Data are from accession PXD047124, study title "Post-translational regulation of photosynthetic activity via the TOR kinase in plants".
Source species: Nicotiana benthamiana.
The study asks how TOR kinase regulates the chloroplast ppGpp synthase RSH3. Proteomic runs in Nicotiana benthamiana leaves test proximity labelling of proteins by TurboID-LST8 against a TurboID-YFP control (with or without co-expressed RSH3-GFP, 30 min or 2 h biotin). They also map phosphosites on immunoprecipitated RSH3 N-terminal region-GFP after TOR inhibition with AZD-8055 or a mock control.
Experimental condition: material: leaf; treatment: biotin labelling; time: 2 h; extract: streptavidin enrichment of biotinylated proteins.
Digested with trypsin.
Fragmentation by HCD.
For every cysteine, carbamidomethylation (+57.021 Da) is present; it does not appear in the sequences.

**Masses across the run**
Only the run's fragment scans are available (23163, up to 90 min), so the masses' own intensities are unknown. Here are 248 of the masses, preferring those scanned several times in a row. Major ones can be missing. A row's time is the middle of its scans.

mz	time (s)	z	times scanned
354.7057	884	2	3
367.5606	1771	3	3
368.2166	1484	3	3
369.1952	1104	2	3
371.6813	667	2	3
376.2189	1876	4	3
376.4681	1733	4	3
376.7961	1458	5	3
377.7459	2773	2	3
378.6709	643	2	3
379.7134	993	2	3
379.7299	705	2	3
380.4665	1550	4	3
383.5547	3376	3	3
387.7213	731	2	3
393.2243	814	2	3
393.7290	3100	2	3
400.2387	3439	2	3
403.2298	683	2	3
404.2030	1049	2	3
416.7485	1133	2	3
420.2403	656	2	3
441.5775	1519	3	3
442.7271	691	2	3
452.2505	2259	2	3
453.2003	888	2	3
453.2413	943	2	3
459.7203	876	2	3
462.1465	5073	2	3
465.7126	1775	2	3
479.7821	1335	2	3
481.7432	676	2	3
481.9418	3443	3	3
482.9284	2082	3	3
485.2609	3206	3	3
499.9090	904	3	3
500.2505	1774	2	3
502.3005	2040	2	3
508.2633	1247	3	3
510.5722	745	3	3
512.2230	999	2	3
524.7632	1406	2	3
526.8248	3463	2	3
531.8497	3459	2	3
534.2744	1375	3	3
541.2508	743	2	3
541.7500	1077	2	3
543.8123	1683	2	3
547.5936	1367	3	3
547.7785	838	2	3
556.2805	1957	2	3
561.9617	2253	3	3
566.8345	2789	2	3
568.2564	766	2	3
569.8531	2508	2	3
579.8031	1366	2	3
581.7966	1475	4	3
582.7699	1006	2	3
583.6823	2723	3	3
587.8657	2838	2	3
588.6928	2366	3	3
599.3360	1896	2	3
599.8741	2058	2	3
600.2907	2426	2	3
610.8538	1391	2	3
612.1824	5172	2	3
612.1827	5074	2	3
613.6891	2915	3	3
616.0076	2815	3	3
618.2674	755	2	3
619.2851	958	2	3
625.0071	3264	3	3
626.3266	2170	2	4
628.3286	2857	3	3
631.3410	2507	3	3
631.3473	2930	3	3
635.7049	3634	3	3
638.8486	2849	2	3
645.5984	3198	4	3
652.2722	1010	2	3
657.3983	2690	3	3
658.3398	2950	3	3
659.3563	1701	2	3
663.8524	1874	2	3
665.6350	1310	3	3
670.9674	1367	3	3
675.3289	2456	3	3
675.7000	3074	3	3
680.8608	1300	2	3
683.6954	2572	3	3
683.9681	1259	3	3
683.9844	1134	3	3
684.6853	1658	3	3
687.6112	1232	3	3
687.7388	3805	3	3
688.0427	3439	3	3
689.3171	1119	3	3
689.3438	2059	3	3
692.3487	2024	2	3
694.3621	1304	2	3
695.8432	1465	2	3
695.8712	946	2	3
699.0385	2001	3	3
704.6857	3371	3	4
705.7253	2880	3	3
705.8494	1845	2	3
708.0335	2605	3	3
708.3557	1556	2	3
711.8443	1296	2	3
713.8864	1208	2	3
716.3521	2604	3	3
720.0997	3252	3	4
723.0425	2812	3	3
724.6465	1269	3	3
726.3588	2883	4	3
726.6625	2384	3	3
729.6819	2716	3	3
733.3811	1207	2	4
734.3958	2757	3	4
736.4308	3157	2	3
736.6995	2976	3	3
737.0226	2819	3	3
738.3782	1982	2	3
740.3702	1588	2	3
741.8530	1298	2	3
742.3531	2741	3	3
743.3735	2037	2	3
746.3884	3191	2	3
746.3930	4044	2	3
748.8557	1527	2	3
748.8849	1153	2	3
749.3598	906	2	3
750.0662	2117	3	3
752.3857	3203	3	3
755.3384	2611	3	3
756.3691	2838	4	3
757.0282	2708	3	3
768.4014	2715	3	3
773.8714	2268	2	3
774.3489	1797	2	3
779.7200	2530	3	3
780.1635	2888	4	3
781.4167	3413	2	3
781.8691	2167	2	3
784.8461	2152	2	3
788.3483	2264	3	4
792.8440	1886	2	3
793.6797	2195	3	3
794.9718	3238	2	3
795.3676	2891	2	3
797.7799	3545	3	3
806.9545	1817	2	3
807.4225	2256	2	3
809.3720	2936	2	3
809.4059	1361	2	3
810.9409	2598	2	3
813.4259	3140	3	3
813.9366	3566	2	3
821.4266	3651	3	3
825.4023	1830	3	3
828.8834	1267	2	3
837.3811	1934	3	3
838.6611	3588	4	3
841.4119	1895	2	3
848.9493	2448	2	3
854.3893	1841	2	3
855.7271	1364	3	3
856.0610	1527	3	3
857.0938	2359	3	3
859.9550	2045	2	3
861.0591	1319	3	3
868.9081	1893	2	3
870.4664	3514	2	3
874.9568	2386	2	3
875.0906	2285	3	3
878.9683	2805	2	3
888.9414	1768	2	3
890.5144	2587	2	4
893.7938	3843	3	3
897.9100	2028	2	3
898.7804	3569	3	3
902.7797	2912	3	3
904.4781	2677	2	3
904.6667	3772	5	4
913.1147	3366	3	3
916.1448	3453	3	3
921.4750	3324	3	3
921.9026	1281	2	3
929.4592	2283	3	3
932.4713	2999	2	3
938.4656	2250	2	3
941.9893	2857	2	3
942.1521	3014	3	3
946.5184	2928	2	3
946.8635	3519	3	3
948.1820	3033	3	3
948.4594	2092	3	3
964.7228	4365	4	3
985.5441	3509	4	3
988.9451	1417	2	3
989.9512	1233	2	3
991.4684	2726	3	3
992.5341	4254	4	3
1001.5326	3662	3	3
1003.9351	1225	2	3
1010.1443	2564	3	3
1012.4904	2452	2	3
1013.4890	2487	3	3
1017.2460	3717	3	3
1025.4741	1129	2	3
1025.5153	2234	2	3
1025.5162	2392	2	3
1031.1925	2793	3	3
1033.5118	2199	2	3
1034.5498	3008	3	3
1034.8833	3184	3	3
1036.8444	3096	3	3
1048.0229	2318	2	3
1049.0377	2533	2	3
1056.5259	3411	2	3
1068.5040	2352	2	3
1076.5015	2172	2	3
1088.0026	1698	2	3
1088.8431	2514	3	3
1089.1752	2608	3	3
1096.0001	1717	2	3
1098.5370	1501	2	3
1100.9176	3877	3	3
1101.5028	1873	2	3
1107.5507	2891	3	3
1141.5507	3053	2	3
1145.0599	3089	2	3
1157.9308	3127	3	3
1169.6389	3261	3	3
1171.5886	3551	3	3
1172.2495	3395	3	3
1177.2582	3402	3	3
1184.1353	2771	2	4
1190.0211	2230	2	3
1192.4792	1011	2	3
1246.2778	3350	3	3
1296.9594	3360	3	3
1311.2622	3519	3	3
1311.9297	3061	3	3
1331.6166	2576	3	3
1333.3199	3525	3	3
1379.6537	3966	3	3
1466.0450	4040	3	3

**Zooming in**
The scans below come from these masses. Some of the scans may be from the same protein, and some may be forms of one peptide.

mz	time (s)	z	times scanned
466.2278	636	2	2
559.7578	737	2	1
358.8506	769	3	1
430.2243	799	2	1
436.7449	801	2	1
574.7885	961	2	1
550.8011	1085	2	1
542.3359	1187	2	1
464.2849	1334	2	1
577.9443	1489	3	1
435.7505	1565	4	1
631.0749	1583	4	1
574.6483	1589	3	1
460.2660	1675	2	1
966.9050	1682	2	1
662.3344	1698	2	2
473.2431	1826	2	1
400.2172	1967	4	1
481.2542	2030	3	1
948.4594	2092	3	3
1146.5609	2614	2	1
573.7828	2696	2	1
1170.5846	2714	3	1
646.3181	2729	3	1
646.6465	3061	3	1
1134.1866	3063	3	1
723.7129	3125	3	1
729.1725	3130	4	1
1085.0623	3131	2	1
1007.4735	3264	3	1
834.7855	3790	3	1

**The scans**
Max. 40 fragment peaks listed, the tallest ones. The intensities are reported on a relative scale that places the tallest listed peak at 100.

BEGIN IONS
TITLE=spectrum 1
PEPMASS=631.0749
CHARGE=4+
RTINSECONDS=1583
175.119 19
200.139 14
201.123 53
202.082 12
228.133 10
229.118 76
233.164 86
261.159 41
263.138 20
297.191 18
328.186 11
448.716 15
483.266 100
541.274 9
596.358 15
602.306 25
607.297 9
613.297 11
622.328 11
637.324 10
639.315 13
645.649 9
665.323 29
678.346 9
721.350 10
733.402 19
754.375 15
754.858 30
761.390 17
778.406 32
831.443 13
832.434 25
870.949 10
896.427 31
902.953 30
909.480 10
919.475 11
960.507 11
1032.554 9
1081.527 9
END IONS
Assigned peaks: 233.164 a2; 261.159 b2; 896.427 y8; 902.953 y17^2; 754.858 y14^2; 602.306 y17^3; 175.119 y1; 297.191 int. PAK; 754.375 y21^3; 448.716 y8^2; 328.186 int. VEV; 870.949 y17-CH4SO^2; 721.350 y20^3; 228.133 int. GAV; 678.346 y19^3; 541.274 y10^2; 1081.527 y10
Top candidate: FIVEVEPAKPSQN[+0.9840]GKPSM[+15.9949]GAVYR (confidence 75%); else FIVEVEPAKPSQ[+0.9840]NGKPSM[+15.9949]GAVYR (confidence 10%)
Same sequence; the site is what is uncertain.
Protein: Long-chain-fatty-acid--CoA ligase (LOC104229500, A0A1U7WKG5, Nicotiana sylvestris)

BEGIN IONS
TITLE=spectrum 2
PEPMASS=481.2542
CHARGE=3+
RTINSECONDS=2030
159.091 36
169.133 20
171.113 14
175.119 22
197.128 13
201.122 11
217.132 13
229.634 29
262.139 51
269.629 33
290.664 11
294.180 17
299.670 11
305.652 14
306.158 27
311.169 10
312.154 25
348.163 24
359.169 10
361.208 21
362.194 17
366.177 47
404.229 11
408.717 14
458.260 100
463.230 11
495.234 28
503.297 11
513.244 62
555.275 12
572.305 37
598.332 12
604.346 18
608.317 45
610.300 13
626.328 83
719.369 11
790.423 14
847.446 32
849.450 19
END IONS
Assigned peaks: 458.260 y4; 626.328 b5; 513.244 b4; 262.139 y2; 366.177 b3; 608.317 b5-H2O; 572.305 y5; 229.634 y4^2; 495.234 b4-H2O; 312.154 int. PVD; 348.163 b3-H2O; 361.208 y3; 169.133 int. PV-CO; 362.194 b6^2; 408.717 y7^2; 197.128 int. PV; 598.332 a5; 555.275 y5-NH3; 719.369 y6; 201.122 a2; 311.169 int. NPV; 359.169 int. PFN
Top candidate: EVHFLPFNPVDK (confidence 99%)
Protein: Plasma membrane ATPase (LOC104244523, A0A1U7YHG3, Nicotiana sylvestris)

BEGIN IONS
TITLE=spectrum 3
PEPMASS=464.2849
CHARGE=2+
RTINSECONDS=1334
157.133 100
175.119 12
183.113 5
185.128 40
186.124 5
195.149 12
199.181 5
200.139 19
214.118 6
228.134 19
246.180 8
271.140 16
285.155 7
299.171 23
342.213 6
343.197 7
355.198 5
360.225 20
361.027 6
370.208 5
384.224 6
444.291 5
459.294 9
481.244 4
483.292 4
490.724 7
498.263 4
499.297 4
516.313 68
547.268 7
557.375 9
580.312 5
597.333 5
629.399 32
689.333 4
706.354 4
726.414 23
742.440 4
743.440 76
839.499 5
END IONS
Assigned peaks: 157.133 a2; 743.440 y7; 516.313 y5; 185.128 b2; 629.399 y6; 299.171 b3; 726.414 y7-NH3; 360.225 y3; 200.139 int. LN-CO; 228.134 int. LN; 271.140 int. GVN; 459.294 y4; 246.180 y2; 285.155 int. NLG; 343.197 y3-NH3; 214.118 int. VN; 384.224 int. NLGV; 342.213 y3-H2O; 370.208 int. GVNV; 839.499 y8-NH3; 186.124 int. VN-CO
Top candidate: ALNLGVNVK (confidence 99%)
Protein: Plasma membrane ATPase (LOC104244523, A0A1U7YHG3, Nicotiana sylvestris)

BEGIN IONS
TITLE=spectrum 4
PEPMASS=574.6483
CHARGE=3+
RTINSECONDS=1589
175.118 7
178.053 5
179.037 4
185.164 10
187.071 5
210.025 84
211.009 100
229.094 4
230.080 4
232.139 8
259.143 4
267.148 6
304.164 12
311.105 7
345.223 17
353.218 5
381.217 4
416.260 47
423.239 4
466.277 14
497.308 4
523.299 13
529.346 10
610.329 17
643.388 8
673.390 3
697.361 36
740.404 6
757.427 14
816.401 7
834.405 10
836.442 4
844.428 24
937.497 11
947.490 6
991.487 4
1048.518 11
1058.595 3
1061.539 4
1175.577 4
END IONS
Assigned peaks: 416.260 y4; 345.223 y3; 757.427 y7; 529.346 y5; 834.405 b8-H2O; 232.139 y2; 643.388 y6; 175.118 y1; 740.404 y7-NH3; 947.490 b9-H2O; 187.071 b2; 1175.577 b11-H2O; 1061.539 b10-H2O; 1058.595 y10
Top candidate: EGVIQHSTINNLAIGR (confidence 99%)
Protein: a variant or close relative of thioredoxin-dependent peroxiredoxin (LOC104217636, A0A1U7VIR8, Nicotiana sylvestris)
Likely also present: VGFFSSGPPPR (2+, m/z 574.30): 304.164 b3; 466.277 y4; 523.299 y5; 610.329 y6; 697.361 y7; 844.428 y8; 1048.518 y10

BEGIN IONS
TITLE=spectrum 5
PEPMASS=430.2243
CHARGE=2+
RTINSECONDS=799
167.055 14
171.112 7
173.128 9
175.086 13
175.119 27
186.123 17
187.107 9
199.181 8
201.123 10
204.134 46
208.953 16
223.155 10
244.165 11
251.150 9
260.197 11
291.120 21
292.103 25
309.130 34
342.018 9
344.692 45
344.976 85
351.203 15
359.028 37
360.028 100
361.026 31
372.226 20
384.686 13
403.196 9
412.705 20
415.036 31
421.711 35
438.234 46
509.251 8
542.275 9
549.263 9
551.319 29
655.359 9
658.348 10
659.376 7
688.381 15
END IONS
Assigned peaks: 438.234 y4; 204.134 y2; 344.692 y6^2; 421.711 parent-NH3^2; 309.130 b3; 551.319 y5; 292.103 b3-NH3; 291.120 b3-H2O; 186.123 y2-H2O; 351.203 y3; 688.381 y6; 187.107 y2-NH3; 509.251 b5
Top candidate: GNHISFGK (confidence 99%)
Protein: Large ribosomal subunit protein uL16c (rpl16, Q3C1L8, Nicotiana sylvestris)

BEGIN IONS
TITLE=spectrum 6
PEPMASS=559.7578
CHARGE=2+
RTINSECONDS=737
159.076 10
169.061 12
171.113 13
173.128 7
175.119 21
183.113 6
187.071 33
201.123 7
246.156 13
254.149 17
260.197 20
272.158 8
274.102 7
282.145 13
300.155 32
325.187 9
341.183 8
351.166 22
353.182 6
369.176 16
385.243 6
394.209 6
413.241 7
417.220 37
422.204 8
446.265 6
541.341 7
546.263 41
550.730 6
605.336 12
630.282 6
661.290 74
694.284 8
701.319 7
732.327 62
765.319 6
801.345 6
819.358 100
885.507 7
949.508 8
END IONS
Assigned peaks: 819.358 y8; 661.290 y6; 732.327 y7; 546.263 y5; 417.220 y4; 187.071 b2; 300.155 b3; 175.119 y1; 369.176 b4-H2O; 282.145 b3-H2O; 171.113 int. GL; 169.061 b2-H2O; 159.076 a2; 272.158 a3; 274.102 int. SAD; 173.128 int. LS-CO; 201.123 int. LS; 801.345 y8-H2O; 183.113 int. LS-H2O
Top candidate: EGLSADEGANR (confidence 99%)
Protein: Plasma membrane ATPase (LOC104244523, A0A1U7YHG3, Nicotiana sylvestris)

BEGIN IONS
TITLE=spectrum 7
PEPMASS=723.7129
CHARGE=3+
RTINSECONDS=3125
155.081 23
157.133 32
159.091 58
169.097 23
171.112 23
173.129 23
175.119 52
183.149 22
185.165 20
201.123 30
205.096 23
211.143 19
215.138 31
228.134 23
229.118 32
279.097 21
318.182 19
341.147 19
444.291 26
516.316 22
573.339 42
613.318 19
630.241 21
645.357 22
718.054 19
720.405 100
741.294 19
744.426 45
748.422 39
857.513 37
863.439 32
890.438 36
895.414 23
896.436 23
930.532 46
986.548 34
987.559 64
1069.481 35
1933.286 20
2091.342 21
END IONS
Assigned peaks: 720.405 y6; 987.559 y9; 175.119 y1; 930.532 y8; 573.339 y5; 1069.481 b11; 863.439 y16-H2O^2; 444.291 y4; 341.147 int. PEN
Top candidate: AGLSPENLGDDLGPLFEAVVR (confidence 90%)
Protein: Translation factor GUF1 homolog, chloroplastic (LOC104218790, A0A1U7VMT8, Nicotiana sylvestris)
Likely also present: QDQVDDEELLELVELEVR (3+, m/z 724.37): 516.316 y4; 645.357 y5; 744.426 y6; 857.513 y7; 986.548 y8

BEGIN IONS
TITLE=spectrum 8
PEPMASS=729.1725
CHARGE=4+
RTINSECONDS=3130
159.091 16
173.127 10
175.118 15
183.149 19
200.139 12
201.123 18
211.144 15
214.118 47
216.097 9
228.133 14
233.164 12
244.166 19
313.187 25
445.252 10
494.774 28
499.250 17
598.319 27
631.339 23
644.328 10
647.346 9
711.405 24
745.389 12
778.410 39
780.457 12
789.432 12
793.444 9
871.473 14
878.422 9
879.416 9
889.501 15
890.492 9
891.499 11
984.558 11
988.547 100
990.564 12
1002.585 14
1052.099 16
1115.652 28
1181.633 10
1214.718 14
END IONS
Assigned peaks: 988.547 y9; 214.118 b2; 778.410 y7; 494.774 y9^2; 598.319 b6; 313.187 b3; 711.405 b7; 631.339 y6; 183.149 int. LP-CO; 244.166 y2; 499.250 b5; 1052.099 y21^2; 211.144 int. LP; 1002.585 b21-H2O^2; 1214.718 y11; 891.499 y8; 216.097 int. SQ; 890.492 b9-NH3; 793.444 b8-NH3
Top candidate: VNVADVIVPVVGGHAGITILPLFSQATPK with an M+1 precursor (confidence 90%)
Protein: Malate dehydrogenase (LOC104212592, A0A1U7VD24, Nicotiana sylvestris)

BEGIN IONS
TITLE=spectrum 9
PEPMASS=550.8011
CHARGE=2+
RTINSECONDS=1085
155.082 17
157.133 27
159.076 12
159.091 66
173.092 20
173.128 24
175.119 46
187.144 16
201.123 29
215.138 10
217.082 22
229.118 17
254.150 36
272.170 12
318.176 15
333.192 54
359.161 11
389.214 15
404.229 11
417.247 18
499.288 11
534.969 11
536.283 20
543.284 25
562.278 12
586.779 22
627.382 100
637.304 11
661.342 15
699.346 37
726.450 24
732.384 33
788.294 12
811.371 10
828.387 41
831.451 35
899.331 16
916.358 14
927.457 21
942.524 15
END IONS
Assigned peaks: 627.382 y6; 726.450 y7; 417.247 y4; 318.176 y3; 942.524 y9; 159.076 b2
Top candidate: ASSEVPLVGNK (confidence 99%)
Protein: a variant or close relative of thioredoxin-dependent peroxiredoxin (LOC104217636, A0A1U7VIR8, Nicotiana sylvestris)

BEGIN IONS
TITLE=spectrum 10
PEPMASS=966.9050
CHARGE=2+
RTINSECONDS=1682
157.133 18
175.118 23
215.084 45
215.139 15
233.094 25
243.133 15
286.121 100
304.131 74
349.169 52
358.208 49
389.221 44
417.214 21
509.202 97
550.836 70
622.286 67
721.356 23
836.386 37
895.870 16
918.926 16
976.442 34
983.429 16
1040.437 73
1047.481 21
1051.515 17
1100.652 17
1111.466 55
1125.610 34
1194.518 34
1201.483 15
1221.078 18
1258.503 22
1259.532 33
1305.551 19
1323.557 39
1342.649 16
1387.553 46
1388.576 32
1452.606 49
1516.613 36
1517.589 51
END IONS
Assigned peaks: 286.121 b3-H2O; 509.202 y4; 304.131 b3; 1040.437 y9; 622.286 y5; 1111.466 y10; 349.169 y3; 1452.606 y13-CH4SO; 1387.553 y12; 215.084 b2-H2O; 389.221 a4; 1323.557 y12-CH4SO; 836.386 y7; 1516.613 y13; 1194.518 y11-CH4SO; 976.442 y9-CH4SO; 233.094 b2; 721.356 y6; 1258.503 y11; 417.214 b4; 1047.481 y10-CH4SO; 983.429 y8; 243.133 int. IE; 215.139 int. IE-CO
Top candidate: MTAIEEM[+15.9949]AGM[+15.9949]DVLCSDK (confidence 99%)
Protein: Plasma membrane ATPase (LOC104244523, A0A1U7YHG3, Nicotiana sylvestris)

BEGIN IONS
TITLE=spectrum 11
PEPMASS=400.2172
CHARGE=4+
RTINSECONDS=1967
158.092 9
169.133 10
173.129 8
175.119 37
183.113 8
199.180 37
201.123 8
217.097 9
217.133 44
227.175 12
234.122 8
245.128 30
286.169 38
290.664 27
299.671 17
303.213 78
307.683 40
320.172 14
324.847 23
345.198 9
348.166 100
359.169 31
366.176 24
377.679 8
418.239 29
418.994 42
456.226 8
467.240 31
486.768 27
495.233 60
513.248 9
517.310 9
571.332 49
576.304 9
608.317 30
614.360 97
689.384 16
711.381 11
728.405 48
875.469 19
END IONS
Relative to scan 2, this peptide measures about 156.10 Da heavier. The peaks in common include scan 2's b3 and b4. Moved by the same mass, divided by the ion's charge: that scan's y2 to 418.239 (y3 here), y3 to 517.310 (y4 here), y4 to 614.360 (y5 here), y4^2 to 307.683 (y5^2 here), y5 to 728.405 (y6 here).
Assigned peaks: 348.166 b3-H2O; 614.360 y5; 303.213 y2; 495.233 b4-H2O; 728.405 y6; 217.133 int. PF-CO; 307.683 y5^2; 175.119 y1; 359.169 int. PFN; 245.128 int. PF; 608.317 b5-H2O; 418.239 y3; 486.768 y8^2; 366.176 b3; 324.847 y8^3; 875.469 y7; 711.381 y6-NH3; 513.248 b4; 517.310 y4; 158.092 y1-NH3; 456.226 int. PFNP; 201.123 a2
Top candidate: EVHFLPFNPVDKR (confidence 99%)
Protein: Plasma membrane ATPase (LOC104244523, A0A1U7YHG3, Nicotiana sylvestris)

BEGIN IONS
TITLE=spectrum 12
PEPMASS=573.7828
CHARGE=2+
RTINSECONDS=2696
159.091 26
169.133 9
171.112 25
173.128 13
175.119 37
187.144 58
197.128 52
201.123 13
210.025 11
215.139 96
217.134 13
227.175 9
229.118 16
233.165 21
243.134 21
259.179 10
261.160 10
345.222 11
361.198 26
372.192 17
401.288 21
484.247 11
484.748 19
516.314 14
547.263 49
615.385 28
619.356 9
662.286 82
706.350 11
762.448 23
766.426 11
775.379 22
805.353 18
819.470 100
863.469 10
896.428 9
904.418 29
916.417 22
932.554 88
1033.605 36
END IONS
Assigned peaks: 662.286 y5; 197.128 a2; 547.263 y4; 175.119 y1; 159.091 imm(W); 361.198 y2; 775.379 y6; 372.192 b3
Top candidate: [-17.0265]-QLFIDGEWR (confidence 99%)
Protein: Betaine aldehyde dehydrogenase, chloroplastic-like (LOC104245802, A0A1U7YLS3, Nicotiana sylvestris)

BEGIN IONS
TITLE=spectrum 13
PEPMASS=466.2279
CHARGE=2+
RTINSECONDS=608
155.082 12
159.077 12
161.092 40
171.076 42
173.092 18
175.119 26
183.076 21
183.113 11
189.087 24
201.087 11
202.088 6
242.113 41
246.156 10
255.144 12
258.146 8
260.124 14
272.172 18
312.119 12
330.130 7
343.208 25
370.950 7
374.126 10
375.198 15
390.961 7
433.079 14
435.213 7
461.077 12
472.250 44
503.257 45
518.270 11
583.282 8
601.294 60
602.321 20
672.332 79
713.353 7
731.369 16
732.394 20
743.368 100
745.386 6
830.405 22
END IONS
Assigned peaks: 743.368 y7; 672.332 y6; 601.294 y5; 472.250 y4; 171.076 b2-H2O; 242.113 b3-H2O; 161.092 a2; 175.119 y1; 343.208 y3; 189.087 b2; 830.405 y8; 183.076 int. AE-H2O; 173.092 int. AE-CO; 272.172 y2; 260.124 b3; 159.077 int. SA; 312.119 int. AEE-H2O; 255.144 y2-NH3; 201.087 int. AE; 583.282 y5-H2O; 330.130 int. AEE
Top candidate: TSAAEEAPR (confidence 99%)
Protein: Uncharacterized protein LOC104210154 (LOC104210154, A0A1U7V4W2, Nicotiana sylvestris)

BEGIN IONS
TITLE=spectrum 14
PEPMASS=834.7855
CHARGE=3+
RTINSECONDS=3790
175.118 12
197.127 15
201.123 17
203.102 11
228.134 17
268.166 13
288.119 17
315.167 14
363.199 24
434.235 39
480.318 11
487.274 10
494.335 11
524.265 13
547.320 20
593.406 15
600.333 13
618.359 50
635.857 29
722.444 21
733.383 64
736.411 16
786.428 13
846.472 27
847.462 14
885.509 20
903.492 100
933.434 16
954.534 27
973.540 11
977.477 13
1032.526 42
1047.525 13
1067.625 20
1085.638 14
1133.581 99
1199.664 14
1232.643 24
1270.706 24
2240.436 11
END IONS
Assigned peaks: 903.492 y9; 1133.581 y11; 733.383 y7; 618.359 y6; 1032.526 y10; 434.235 y4; 954.534 b9-H2O; 846.472 y8; 1270.706 b12; 363.199 y3; 1232.643 y12; 722.444 b7; 885.509 b8; 547.320 y5; 1067.625 b10-H2O; 228.134 int. LN; 201.123 int. SL; 288.119 int. TEG; 197.127 b2; 593.406 b6; 315.167 int. SLN; 1085.638 b10; 1199.664 b11; 268.166 int. PVA; 175.118 y1; 494.335 int. PVALL; 480.318 b5
Top candidate: VPVALLEYSLNAVTEGIDAIASTR (confidence 98%)
Protein: 2-isopropylmalate synthase (LOC107760648, A0A1S3X320, Nicotiana tabacum)

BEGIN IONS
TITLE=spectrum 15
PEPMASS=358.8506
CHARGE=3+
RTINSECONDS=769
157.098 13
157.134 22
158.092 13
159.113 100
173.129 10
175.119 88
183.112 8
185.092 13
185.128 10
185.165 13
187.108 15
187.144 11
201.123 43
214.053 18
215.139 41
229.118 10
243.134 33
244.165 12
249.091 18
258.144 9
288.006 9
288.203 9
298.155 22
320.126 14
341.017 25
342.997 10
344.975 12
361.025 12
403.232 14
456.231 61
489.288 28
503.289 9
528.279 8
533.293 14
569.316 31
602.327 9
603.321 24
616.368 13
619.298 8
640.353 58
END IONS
Assigned peaks: 159.113 a2; 175.119 y1; 456.231 y4; 640.353 y6; 201.123 int. VT; 569.316 y5; 157.134 int. AI-CO; 249.091 int. TM[+15.9949]; 187.108 b2; 320.126 int. TM[+15.9949]A; 158.092 y1-NH3; 173.129 int. VT-CO; 185.128 int. AI; 258.144 int. IGS; 183.112 int. VT-H2O
Top candidate: SVTM[+15.9949]AIGSHR (confidence 99%)
Protein: Plasma membrane ATPase (LOC104244523, A0A1U7YHG3, Nicotiana sylvestris)

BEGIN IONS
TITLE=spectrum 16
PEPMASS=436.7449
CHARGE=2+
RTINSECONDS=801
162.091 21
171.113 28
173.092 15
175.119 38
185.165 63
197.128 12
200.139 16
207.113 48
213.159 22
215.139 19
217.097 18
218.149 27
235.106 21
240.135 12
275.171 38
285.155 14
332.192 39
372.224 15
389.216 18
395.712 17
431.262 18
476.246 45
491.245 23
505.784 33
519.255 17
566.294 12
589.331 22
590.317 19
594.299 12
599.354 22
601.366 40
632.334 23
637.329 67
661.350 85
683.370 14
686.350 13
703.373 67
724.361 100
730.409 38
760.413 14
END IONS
Assigned peaks: 637.329 b8-H2O; 601.366 y7; 332.192 y4; 275.171 y3; 730.409 y8; 218.149 y2; 431.262 y5; 200.139 y2-H2O; 285.155 int. VGGA
Top candidate: AAEGLVGGAK (confidence 99%)
Protein: Methyltransferase (LOC104213731, A0A1U7V5B8, Nicotiana sylvestris)

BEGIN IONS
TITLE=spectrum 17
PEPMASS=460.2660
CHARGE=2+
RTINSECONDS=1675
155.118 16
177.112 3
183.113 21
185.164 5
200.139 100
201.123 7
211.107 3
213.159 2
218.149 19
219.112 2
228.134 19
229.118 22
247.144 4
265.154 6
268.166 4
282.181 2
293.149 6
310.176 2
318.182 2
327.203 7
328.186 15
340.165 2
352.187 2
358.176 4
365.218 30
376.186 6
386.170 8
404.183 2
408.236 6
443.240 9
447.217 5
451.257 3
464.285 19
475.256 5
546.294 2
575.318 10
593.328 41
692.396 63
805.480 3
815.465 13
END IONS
Assigned peaks: 200.139 a2; 692.396 y6; 593.328 y5; 365.218 y3; 229.118 int. VE; 218.149 y2; 464.285 y4; 228.134 b2; 328.186 int. VEV; 575.318 y5-H2O; 201.123 y2-NH3; 327.203 b3; 376.186 int. EVF; 185.164 int. LV-CO; 475.256 int. VEVF; 358.176 int. EVF-H2O; 247.144 int. VF; 805.480 y7; 211.107 b2-NH3; 451.257 parent-H2O^2; 213.159 int. LV; 318.182 int. VFA; 310.176 b3-NH3; 219.112 int. FA
Top candidate: NLVEVFAK (confidence 99%)
Protein: Plasma membrane ATPase (LOC104244523, A0A1U7YHG3, Nicotiana sylvestris)

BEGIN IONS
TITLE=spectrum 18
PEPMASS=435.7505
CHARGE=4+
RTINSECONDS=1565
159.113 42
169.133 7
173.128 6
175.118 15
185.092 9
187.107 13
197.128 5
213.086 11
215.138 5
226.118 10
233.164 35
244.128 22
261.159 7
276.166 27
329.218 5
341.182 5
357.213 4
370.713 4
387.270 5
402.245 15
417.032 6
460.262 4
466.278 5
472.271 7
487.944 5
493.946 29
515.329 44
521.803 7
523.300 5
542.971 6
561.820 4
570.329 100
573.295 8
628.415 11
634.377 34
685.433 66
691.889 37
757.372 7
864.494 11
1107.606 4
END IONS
Assigned peaks: 570.329 y10^2; 691.889 y12^2; 233.164 a2; 634.377 y11^2; 493.946 y13^3; 276.166 y2; 175.118 y1; 213.086 int. PD; 185.092 int. PD-CO; 573.295 y5; 472.271 y8^2; 521.803 y9^2; 261.159 b2; 169.133 int. PV-CO; 542.971 y14^3; 341.182 b6-NH3^2; 215.138 int. TL; 197.128 int. PV; 370.713 y13^4; 561.820 y10-NH3^2
Top candidate: IFPDKPVTLRPAETR (confidence 99%)
Protein: Large ribosomal subunit protein uL16c (rpl16, Q3C1L8, Nicotiana sylvestris)
Likely also present: SVGIIGLGR (2+, m/z 436.27): 187.107 b2; 244.128 b3; 357.213 b4; 402.245 y4; 515.329 y5; 628.415 y6; 685.433 y7

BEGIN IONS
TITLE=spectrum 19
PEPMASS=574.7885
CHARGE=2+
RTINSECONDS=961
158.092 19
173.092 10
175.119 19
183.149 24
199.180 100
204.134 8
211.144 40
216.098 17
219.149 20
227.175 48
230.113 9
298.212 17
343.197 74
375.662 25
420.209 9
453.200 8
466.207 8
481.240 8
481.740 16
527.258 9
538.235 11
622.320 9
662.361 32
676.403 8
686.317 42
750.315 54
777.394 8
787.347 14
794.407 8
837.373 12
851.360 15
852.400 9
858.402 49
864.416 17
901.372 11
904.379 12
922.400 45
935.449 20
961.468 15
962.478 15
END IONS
Assigned peaks: 199.180 a2; 750.315 y6; 858.402 y8-CH4SO; 227.175 b2; 922.400 y8; 686.317 y6-CH4SO; 375.662 y6^2; 298.212 b3; 851.360 y7; 538.235 y4
Top candidate: LIATPDM[+15.9949]M[+15.9949]PK (confidence 90%)
Protein: Ribosomal protein (LOC104235851, A0A1U7X7B8, Nicotiana sylvestris)

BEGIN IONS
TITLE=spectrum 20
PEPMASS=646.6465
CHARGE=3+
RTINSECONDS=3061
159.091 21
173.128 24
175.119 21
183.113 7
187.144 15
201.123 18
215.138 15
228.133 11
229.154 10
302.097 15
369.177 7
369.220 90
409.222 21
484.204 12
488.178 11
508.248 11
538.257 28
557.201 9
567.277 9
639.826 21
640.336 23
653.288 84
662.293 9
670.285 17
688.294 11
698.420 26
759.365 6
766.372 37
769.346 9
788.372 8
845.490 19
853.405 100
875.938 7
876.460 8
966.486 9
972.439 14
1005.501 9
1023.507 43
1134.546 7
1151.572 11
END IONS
Assigned peaks: 853.405 y7; 653.288 y5; 1023.507 y9; 766.372 y6; 538.257 y4; 173.128 int. SI-CO; 159.091 imm(W); 175.119 y1; 409.222 y3; 201.123 int. SI; 670.285 b6-H2O; 302.097 b3; 972.439 b9; 488.178 b4; 228.133 int. VQ; 1151.572 y10; 688.294 b6; 567.277 y10-H2O^2; 769.346 b7-H2O; 557.201 b5-H2O; 1005.501 y9-H2O; 966.486 y8; 1134.546 y10-NH3; 183.113 int. SI-H2O
Top candidate: N[+0.9840]GEWSIVQGLSIDEFSR (confidence 98%)
Protein: a variant or close relative of Malate dehydrogenase (MD1, Q9FSF0, Nicotiana tabacum)

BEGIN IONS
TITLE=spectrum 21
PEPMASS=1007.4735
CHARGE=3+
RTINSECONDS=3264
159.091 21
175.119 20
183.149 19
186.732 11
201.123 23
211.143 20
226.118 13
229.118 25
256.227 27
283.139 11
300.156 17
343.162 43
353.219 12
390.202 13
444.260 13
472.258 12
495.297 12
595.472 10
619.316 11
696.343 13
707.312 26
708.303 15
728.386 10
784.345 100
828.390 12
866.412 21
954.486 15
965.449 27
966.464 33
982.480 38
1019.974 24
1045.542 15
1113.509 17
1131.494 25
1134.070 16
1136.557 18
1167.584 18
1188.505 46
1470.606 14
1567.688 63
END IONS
Assigned peaks: 784.345 y15^2; 1567.688 y15; 1188.505 y11; 343.162 b3; 982.480 b8; 965.449 b8-NH3; 707.312 y13^2; 1131.494 y10; 229.118 b2; 1019.974 y20^2; 201.123 a2; 159.091 imm(W); 211.143 int. PL; 183.149 int. PL-CO; 954.486 a8; 708.303 y7; 226.118 int. PQ; 390.202 y4; 472.258 int. PIGGF; 283.139 int. GPQ
Top candidate: DINWPLGWPIGGFPGPQGPYYCGTGADK (confidence 55%); else EVNWPLGWPIGGFPGPQGPYYCGTGADK (confidence 35%)
More than one peptide fits the precursor and some of the fragments.
Protein: Glutamine synthetase (LOC104234161, A0A1U7X8J9, Nicotiana sylvestris), if the peptide is right

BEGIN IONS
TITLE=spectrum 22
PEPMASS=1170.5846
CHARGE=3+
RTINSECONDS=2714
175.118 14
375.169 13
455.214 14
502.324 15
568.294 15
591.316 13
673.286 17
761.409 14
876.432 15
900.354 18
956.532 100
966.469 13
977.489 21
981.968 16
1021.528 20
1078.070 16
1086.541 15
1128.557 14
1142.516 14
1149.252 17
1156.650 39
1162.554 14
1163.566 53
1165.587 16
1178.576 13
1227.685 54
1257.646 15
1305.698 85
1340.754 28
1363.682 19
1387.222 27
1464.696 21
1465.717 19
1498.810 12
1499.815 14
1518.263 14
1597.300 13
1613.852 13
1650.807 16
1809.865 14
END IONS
Assigned peaks: 956.532 y8; 1305.698 y25^2; 1227.685 y11; 1156.650 y10; 1340.754 y12; 1387.222 y26^2; 1021.528 y19^2; 900.354 b8; 1149.252 parent-CH4SO^3; 1078.070 y20^2; 568.294 int. PVEEL; 502.324 y4; 455.214 int. PVEE; 1499.815 y14+i; 375.169 b4; 1613.852 y15; 1498.810 y14
Top candidate: LGM[+15.9949]GTNM[+15.9949]YPSASLLGQDKDSAIASLPVEELIEK (confidence 90%)
Protein: Plasma membrane ATPase (LOC104244523, A0A1U7YHG3, Nicotiana sylvestris)

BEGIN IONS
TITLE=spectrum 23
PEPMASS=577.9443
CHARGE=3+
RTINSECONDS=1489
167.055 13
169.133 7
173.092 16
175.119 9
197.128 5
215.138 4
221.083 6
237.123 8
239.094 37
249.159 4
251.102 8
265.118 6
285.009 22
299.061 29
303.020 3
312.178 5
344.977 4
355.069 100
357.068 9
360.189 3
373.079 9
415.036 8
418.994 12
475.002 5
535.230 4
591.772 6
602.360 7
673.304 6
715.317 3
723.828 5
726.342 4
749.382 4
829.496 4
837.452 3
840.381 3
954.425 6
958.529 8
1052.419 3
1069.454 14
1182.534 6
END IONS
Assigned peaks: 173.092 b2; 1069.454 y8; 175.119 y1; 1182.534 y9; 591.772 y9^2; 673.304 y10^2; 954.425 y7; 312.178 y2; 723.828 y11^2; 535.230 y8^2; 726.342 y5; 840.381 y6; 1052.419 y8-NH3; 715.317 y11-NH3^2
Top candidate: TALTYIDNNNNWHR (confidence 99%)
Protein: Plasma membrane ATPase (LOC104244523, A0A1U7YHG3, Nicotiana sylvestris)

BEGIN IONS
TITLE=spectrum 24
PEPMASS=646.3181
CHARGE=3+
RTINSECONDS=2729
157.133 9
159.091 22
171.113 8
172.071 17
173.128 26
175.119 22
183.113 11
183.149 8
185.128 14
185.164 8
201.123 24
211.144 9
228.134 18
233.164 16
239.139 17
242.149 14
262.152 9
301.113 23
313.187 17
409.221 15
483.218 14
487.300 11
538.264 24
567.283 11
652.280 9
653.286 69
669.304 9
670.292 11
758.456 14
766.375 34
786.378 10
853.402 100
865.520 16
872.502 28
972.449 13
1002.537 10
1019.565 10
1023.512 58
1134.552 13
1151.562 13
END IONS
Against scan 20, this peptide measures about 0.99 Da lighter. The peaks in common include that scan's y1, y3, y4, y5, y6, y7, y9 and y10. Moved by the same mass: scan 20's b3 to 301.113.
Assigned peaks: 853.402 y7; 653.286 y5; 1023.512 y9; 766.375 y6; 173.128 int. SI-CO; 201.123 int. SI; 538.264 y4; 301.113 b3; 159.091 imm(W); 175.119 y1; 228.134 int. VQ; 172.071 b2; 409.221 y3; 1134.552 y10-NH3; 1151.562 y10; 670.292 b6-NH3; 567.283 y10-H2O^2; 183.113 int. SI-H2O; 786.378 b7; 669.304 b6-H2O; 262.152 y2; 171.113 int. GL
Top candidate: NGEWSIVQGLSIDEFSR (confidence 99%)
Protein: a variant or close relative of Malate dehydrogenase (MD1, Q9FSF0, Nicotiana tabacum)

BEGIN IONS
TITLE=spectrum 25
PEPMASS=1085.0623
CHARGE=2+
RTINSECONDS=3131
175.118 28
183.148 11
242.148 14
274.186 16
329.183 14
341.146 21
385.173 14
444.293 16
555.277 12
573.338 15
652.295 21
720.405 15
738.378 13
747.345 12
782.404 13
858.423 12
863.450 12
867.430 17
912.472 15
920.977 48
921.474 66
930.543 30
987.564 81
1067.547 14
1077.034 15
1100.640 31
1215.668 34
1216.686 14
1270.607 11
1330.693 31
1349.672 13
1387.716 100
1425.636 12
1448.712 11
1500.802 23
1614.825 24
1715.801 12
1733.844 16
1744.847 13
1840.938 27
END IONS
The same neutral mass as scan 7, at another charge and at about the same time. Recurring here: that scan's y1, y4, y5, y6, y8 and y9.
Assigned peaks: 1387.716 y13; 987.564 y9; 921.474 y17^2+i; 920.977 y17^2; 1215.668 y11; 1330.693 y12; 1100.640 y10; 930.543 y8; 175.118 y1; 1840.938 y17; 1614.825 y15; 1500.802 y14; 341.146 int. PEN; 652.295 b7-NH3; 274.186 y2; 444.293 y4; 720.405 y6; 912.472 y17-NH3^2; 573.338 y5; 242.148 b3; 329.183 b4; 782.404 b8; 555.277 b6; 863.450 y16-H2O^2
Top candidate: AGLSPENLGDDLGPLFEAVVR (confidence 99%)
Protein: Translation factor GUF1 homolog, chloroplastic (LOC104218790, A0A1U7VMT8, Nicotiana sylvestris)

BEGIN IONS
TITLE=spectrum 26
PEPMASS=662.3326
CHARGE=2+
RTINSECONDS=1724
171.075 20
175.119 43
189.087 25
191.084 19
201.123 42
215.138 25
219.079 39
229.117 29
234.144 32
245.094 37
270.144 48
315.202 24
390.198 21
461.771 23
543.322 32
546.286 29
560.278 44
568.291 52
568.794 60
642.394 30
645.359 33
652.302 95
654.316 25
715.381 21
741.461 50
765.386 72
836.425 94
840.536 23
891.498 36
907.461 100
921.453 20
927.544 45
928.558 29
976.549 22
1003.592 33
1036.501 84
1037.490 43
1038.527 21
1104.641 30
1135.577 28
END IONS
Assigned peaks: 907.461 y8; 652.302 y5; 836.425 y7; 1036.501 y9; 765.386 y6; 568.794 y10^2+i; 568.291 y10^2; 270.144 b3-H2O; 175.119 y1; 201.123 int. TV; 229.117 int. VE; 1135.577 y10; 189.087 b2; 171.075 b2-H2O
Top candidate: STVEAAISEFNR (confidence 99%)
Protein: Brefeldin A-inhibited guanine nucleotide-exchange protein 5 (LOC104246226, A0A1U7YAZ8, Nicotiana sylvestris)

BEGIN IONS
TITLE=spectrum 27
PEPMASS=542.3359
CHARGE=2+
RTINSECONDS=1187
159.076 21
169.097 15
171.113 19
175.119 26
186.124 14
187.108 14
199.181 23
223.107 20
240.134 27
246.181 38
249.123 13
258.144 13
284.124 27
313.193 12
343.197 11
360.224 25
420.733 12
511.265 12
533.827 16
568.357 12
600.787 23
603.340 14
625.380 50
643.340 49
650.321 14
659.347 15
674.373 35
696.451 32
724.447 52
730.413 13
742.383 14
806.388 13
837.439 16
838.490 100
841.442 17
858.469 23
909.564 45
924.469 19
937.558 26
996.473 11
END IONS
Assigned peaks: 838.490 b8; 724.447 b7; 625.380 b6; 909.564 a9; 246.181 y2; 696.451 a7; 937.558 b9; 360.224 y3; 533.827 parent-NH3^2; 568.357 b5; 313.193 b6^2; 343.197 y3-NH3
Top candidate: RALNLGVNVK (confidence 99%)
Protein: Plasma membrane ATPase (LOC104244523, A0A1U7YHG3, Nicotiana sylvestris)

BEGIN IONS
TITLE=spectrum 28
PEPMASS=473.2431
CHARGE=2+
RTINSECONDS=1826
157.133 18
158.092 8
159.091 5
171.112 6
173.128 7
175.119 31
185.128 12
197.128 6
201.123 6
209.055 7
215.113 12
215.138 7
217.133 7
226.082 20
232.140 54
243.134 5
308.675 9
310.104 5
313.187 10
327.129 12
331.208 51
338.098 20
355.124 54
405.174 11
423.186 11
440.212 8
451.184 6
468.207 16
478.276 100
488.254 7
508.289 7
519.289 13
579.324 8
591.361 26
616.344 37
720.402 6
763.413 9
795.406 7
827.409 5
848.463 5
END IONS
Assigned peaks: 478.276 y4; 355.124 b3; 232.140 y2; 331.208 y3; 175.119 y1; 591.361 y5; 226.082 b2; 338.098 b3-NH3; 468.207 b4; 327.129 a3; 215.113 y2-NH3; 440.212 a4; 158.092 y1-NH3; 209.055 b2-NH3; 215.138 int. EL-CO; 451.184 b4-NH3; 720.402 y6; 243.134 int. EL
Top candidate: [-17.0265]-QNELFVGR (confidence 99%)
Protein: Photosystem II 22 kDa protein, chloroplastic (psbS1, Q2LAH0, Nicotiana benthamiana)

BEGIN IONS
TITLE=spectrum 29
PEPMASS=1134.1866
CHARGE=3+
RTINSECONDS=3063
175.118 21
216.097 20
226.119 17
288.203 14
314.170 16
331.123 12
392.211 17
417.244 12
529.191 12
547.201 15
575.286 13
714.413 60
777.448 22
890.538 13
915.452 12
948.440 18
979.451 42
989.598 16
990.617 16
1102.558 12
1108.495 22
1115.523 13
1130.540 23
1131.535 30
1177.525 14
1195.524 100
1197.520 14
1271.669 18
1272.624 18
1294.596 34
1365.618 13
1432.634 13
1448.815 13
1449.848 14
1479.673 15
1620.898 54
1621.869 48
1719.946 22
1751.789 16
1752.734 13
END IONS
Assigned peaks: 1195.524 y10; 979.451 y8; 1294.596 y11; 1108.495 y9; 175.118 y1; 948.440 b8; 314.170 b3; 1479.673 y13; 288.203 y2; 1177.525 y10-H2O; 1365.618 y12; 575.286 b5; 915.452 y8-CH4SO; 417.244 y3
Top candidate: IEAFNPFESALDALNQCNAVSEGQM[+15.9949]TEELR with an M+1 precursor (confidence 80%); else IEAFNPFESALDALN[+0.9840]QCNAVSEGQM[+15.9949]TEELR (confidence 10%)
Either deamidation, or the instrument picked a heavier isotope.
Protein: Nucleolar protein 56-like (LOC107763939, A0AC58TBR4, Nicotiana tabacum)

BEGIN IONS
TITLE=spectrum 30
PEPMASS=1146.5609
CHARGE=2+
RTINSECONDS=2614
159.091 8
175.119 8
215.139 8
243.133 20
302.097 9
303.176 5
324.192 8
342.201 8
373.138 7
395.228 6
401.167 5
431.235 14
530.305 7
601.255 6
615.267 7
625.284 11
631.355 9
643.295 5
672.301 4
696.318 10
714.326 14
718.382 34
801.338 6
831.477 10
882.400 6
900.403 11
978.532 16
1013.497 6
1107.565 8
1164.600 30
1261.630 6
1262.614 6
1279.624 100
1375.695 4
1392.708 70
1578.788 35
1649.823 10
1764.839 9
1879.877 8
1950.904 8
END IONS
Assigned peaks: 1279.624 y11; 1392.708 y12; 1578.788 y13; 718.382 y6; 1164.600 y10; 243.133 b2; 978.532 y8; 431.235 y3; 714.326 b7; 900.403 b8; 625.284 b6-H2O; 696.318 b7-H2O; 1649.823 y14; 631.355 y5; 1764.839 y15; 302.097 int. ADD; 1879.877 y16; 215.139 a2; 1950.904 y17; 342.201 b3; 324.192 b3-H2O; 175.119 y1; 159.091 imm(W); 530.305 y4; 1013.497 b9; 882.400 b8-H2O; 395.228 b4-H2O; 643.295 b6; 303.176 y2; 401.167 int. VADD
Top candidate: ELVADDAWLN[+0.9840]GEFISTVQQR (confidence 99%)
Protein: Malate dehydrogenase (MD1, Q9FSF0, Nicotiana tabacum)

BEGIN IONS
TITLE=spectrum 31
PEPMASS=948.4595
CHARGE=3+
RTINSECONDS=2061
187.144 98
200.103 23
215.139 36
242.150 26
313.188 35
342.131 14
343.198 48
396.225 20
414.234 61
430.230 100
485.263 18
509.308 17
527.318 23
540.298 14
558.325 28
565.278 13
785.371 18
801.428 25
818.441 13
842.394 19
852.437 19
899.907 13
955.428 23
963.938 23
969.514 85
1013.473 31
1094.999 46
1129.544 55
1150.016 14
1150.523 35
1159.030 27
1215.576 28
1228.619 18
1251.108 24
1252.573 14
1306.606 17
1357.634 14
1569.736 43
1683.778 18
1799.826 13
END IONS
Assigned peaks: 430.230 y4; 187.144 a2; 969.514 y9; 414.234 b4; 1129.544 y10; 343.198 b3; 1094.999 y19^2; 1569.736 y14; 215.139 b2; 1150.523 y20-NH3^2; 313.188 int. LQA; 1013.473 y18^2; 558.325 y5; 1215.576 y21^2; 1159.030 y20^2; 242.150 int. LQ; 801.428 y7; 963.938 y17^2; 200.103 int. QA; 955.428 y17-NH3^2; 527.318 b5; 396.225 b4-H2O; 842.394 y15^2; 1683.778 y15; 1228.619 y11; 485.263 y9^2; 785.371 y14^2; 509.308 b5-H2O; 1306.606 y23-NH3^2; 1150.016 y20-H2O^2; 342.131 int. PDE; 818.441 b7; 565.278 y10^2; 899.907 y16^2
Top candidate: TLQALQYVQDNPDEVCPAGWKPGEK (confidence 99%)
Protein: thioredoxin-dependent peroxiredoxin (LOC104217636, A0A1U7VIR8, Nicotiana sylvestris)

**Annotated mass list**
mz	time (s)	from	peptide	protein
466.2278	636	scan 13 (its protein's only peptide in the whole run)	TSAAEEAPR	Uncharacterized protein LOC104210154 (A0A1U7V4W2) (rests on one peptide)
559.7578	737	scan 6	EGLSADEGANR	Plasma membrane ATPase (A0A1U7YHG3)
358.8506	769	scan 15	SVTM[+15.9949]AIGSHR	Plasma membrane ATPase (A0A1U7YHG3)
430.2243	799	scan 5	GNHISFGK	rpl16
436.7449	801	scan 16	AAEGLVGGAK	Methyltransferase (A0A1U7V5B8)
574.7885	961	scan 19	LIATPDM[+15.9949]M[+15.9949]PK	Ribosomal protein (A0A1U7X7B8)
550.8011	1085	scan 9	ASSEVPLVGNK	a variant or close relative of thioredoxin-dependent peroxiredoxin (A0A1U7VIR8)
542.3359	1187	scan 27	RALNLGVNVK	Plasma membrane ATPase (A0A1U7YHG3)
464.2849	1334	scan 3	ALNLGVNVK	Plasma membrane ATPase (A0A1U7YHG3)
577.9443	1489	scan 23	TALTYIDNNNNWHR	Plasma membrane ATPase (A0A1U7YHG3)
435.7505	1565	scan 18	IFPDKPVTLRPAETR	rpl16
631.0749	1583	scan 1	FIVEVEPAKPSQN[+0.9840]GKPSM[+15.9949]GAVYR (site uncertain)	Long-chain-fatty-acid--CoA ligase (A0A1U7WKG5)
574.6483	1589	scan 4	EGVIQHSTINNLAIGR	a variant or close relative of thioredoxin-dependent peroxiredoxin (A0A1U7VIR8)
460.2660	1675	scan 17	NLVEVFAK	Plasma membrane ATPase (A0A1U7YHG3)
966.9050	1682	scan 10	MTAIEEM[+15.9949]AGM[+15.9949]DVLCSDK	Plasma membrane ATPase (A0A1U7YHG3)
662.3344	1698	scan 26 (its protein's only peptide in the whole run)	STVEAAISEFNR	Brefeldin A-inhibited guanine nucleotide-exchange protein 5 (A0A1U7YAZ8) (rests on one peptide)
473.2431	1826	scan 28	[-17.0265]-QNELFVGR	psbS1
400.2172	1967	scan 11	EVHFLPFNPVDKR	Plasma membrane ATPase (A0A1U7YHG3)
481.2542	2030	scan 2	EVHFLPFNPVDK	Plasma membrane ATPase (A0A1U7YHG3)
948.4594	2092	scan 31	TLQALQYVQDNPDEVCPAGWKPGEK	thioredoxin-dependent peroxiredoxin (A0A1U7VIR8)
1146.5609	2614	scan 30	ELVADDAWLN[+0.9840]GEFISTVQQR	MD1
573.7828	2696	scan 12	[-17.0265]-QLFIDGEWR	Betaine aldehyde dehydrogenase, chloroplastic-like (A0A1U7YLS3)
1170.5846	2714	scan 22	LGM[+15.9949]GTNM[+15.9949]YPSASLLGQDKDSAIASLPVEELIEK	Plasma membrane ATPase (A0A1U7YHG3)
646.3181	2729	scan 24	NGEWSIVQGLSIDEFSR	a variant or close relative of MD1
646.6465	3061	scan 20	N[+0.9840]GEWSIVQGLSIDEFSR	a variant or close relative of MD1
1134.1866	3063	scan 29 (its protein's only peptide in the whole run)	IEAFNPFESALDALNQCNAVSEGQM[+15.9949]TEELR with an M+1 precursor (uncertain)	Nucleolar protein 56-like (A0AC58TBR4) (rests on one peptide)
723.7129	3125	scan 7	AGLSPENLGDDLGPLFEAVVR	Translation factor GUF1 homolog, chloroplastic (A0A1U7VMT8)
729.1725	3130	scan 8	VNVADVIVPVVGGHAGITILPLFSQATPK with an M+1 precursor	Malate dehydrogenase (A0A1U7VD24)
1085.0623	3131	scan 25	AGLSPENLGDDLGPLFEAVVR	Translation factor GUF1 homolog, chloroplastic (A0A1U7VMT8)
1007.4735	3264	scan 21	DINWPLGWPIGGFPGPQGPYYCGTGADK (uncertain)	Glutamine synthetase (A0A1U7X8J9), if the peptide is right
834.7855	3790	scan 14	VPVALLEYSLNAVTEGIDAIASTR	2-isopropylmalate synthase (A0A1S3X320)

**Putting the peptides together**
- Scans 2, 3, 6, 10, 11, 15, 17, 22, 23 and 27: 10 peptides of Plasma membrane ATPase (LOC104244523, A0A1U7YHG3, Nicotiana sylvestris). These scans cover residues 34-44, 297-306, 317-333, 347-354, 397-423, 502-511 and 528-560 of its 952 residues.
- Scans 4, 9 and 31: 3 peptides of thioredoxin-dependent peroxiredoxin (LOC104217636, A0A1U7VIR8, Nicotiana sylvestris) or of its close relatives.
- Scans 5 and 18: 2 peptides of Large ribosomal subunit protein uL16c (rpl16, Q3C1L8, Nicotiana sylvestris). These scans cover residues 24-31 and 68-82 of its 134 residues.
- Scans 20, 24 and 30: 2 peptides of Malate dehydrogenase (MD1, Q9FSF0, Nicotiana tabacum) or of its close relatives.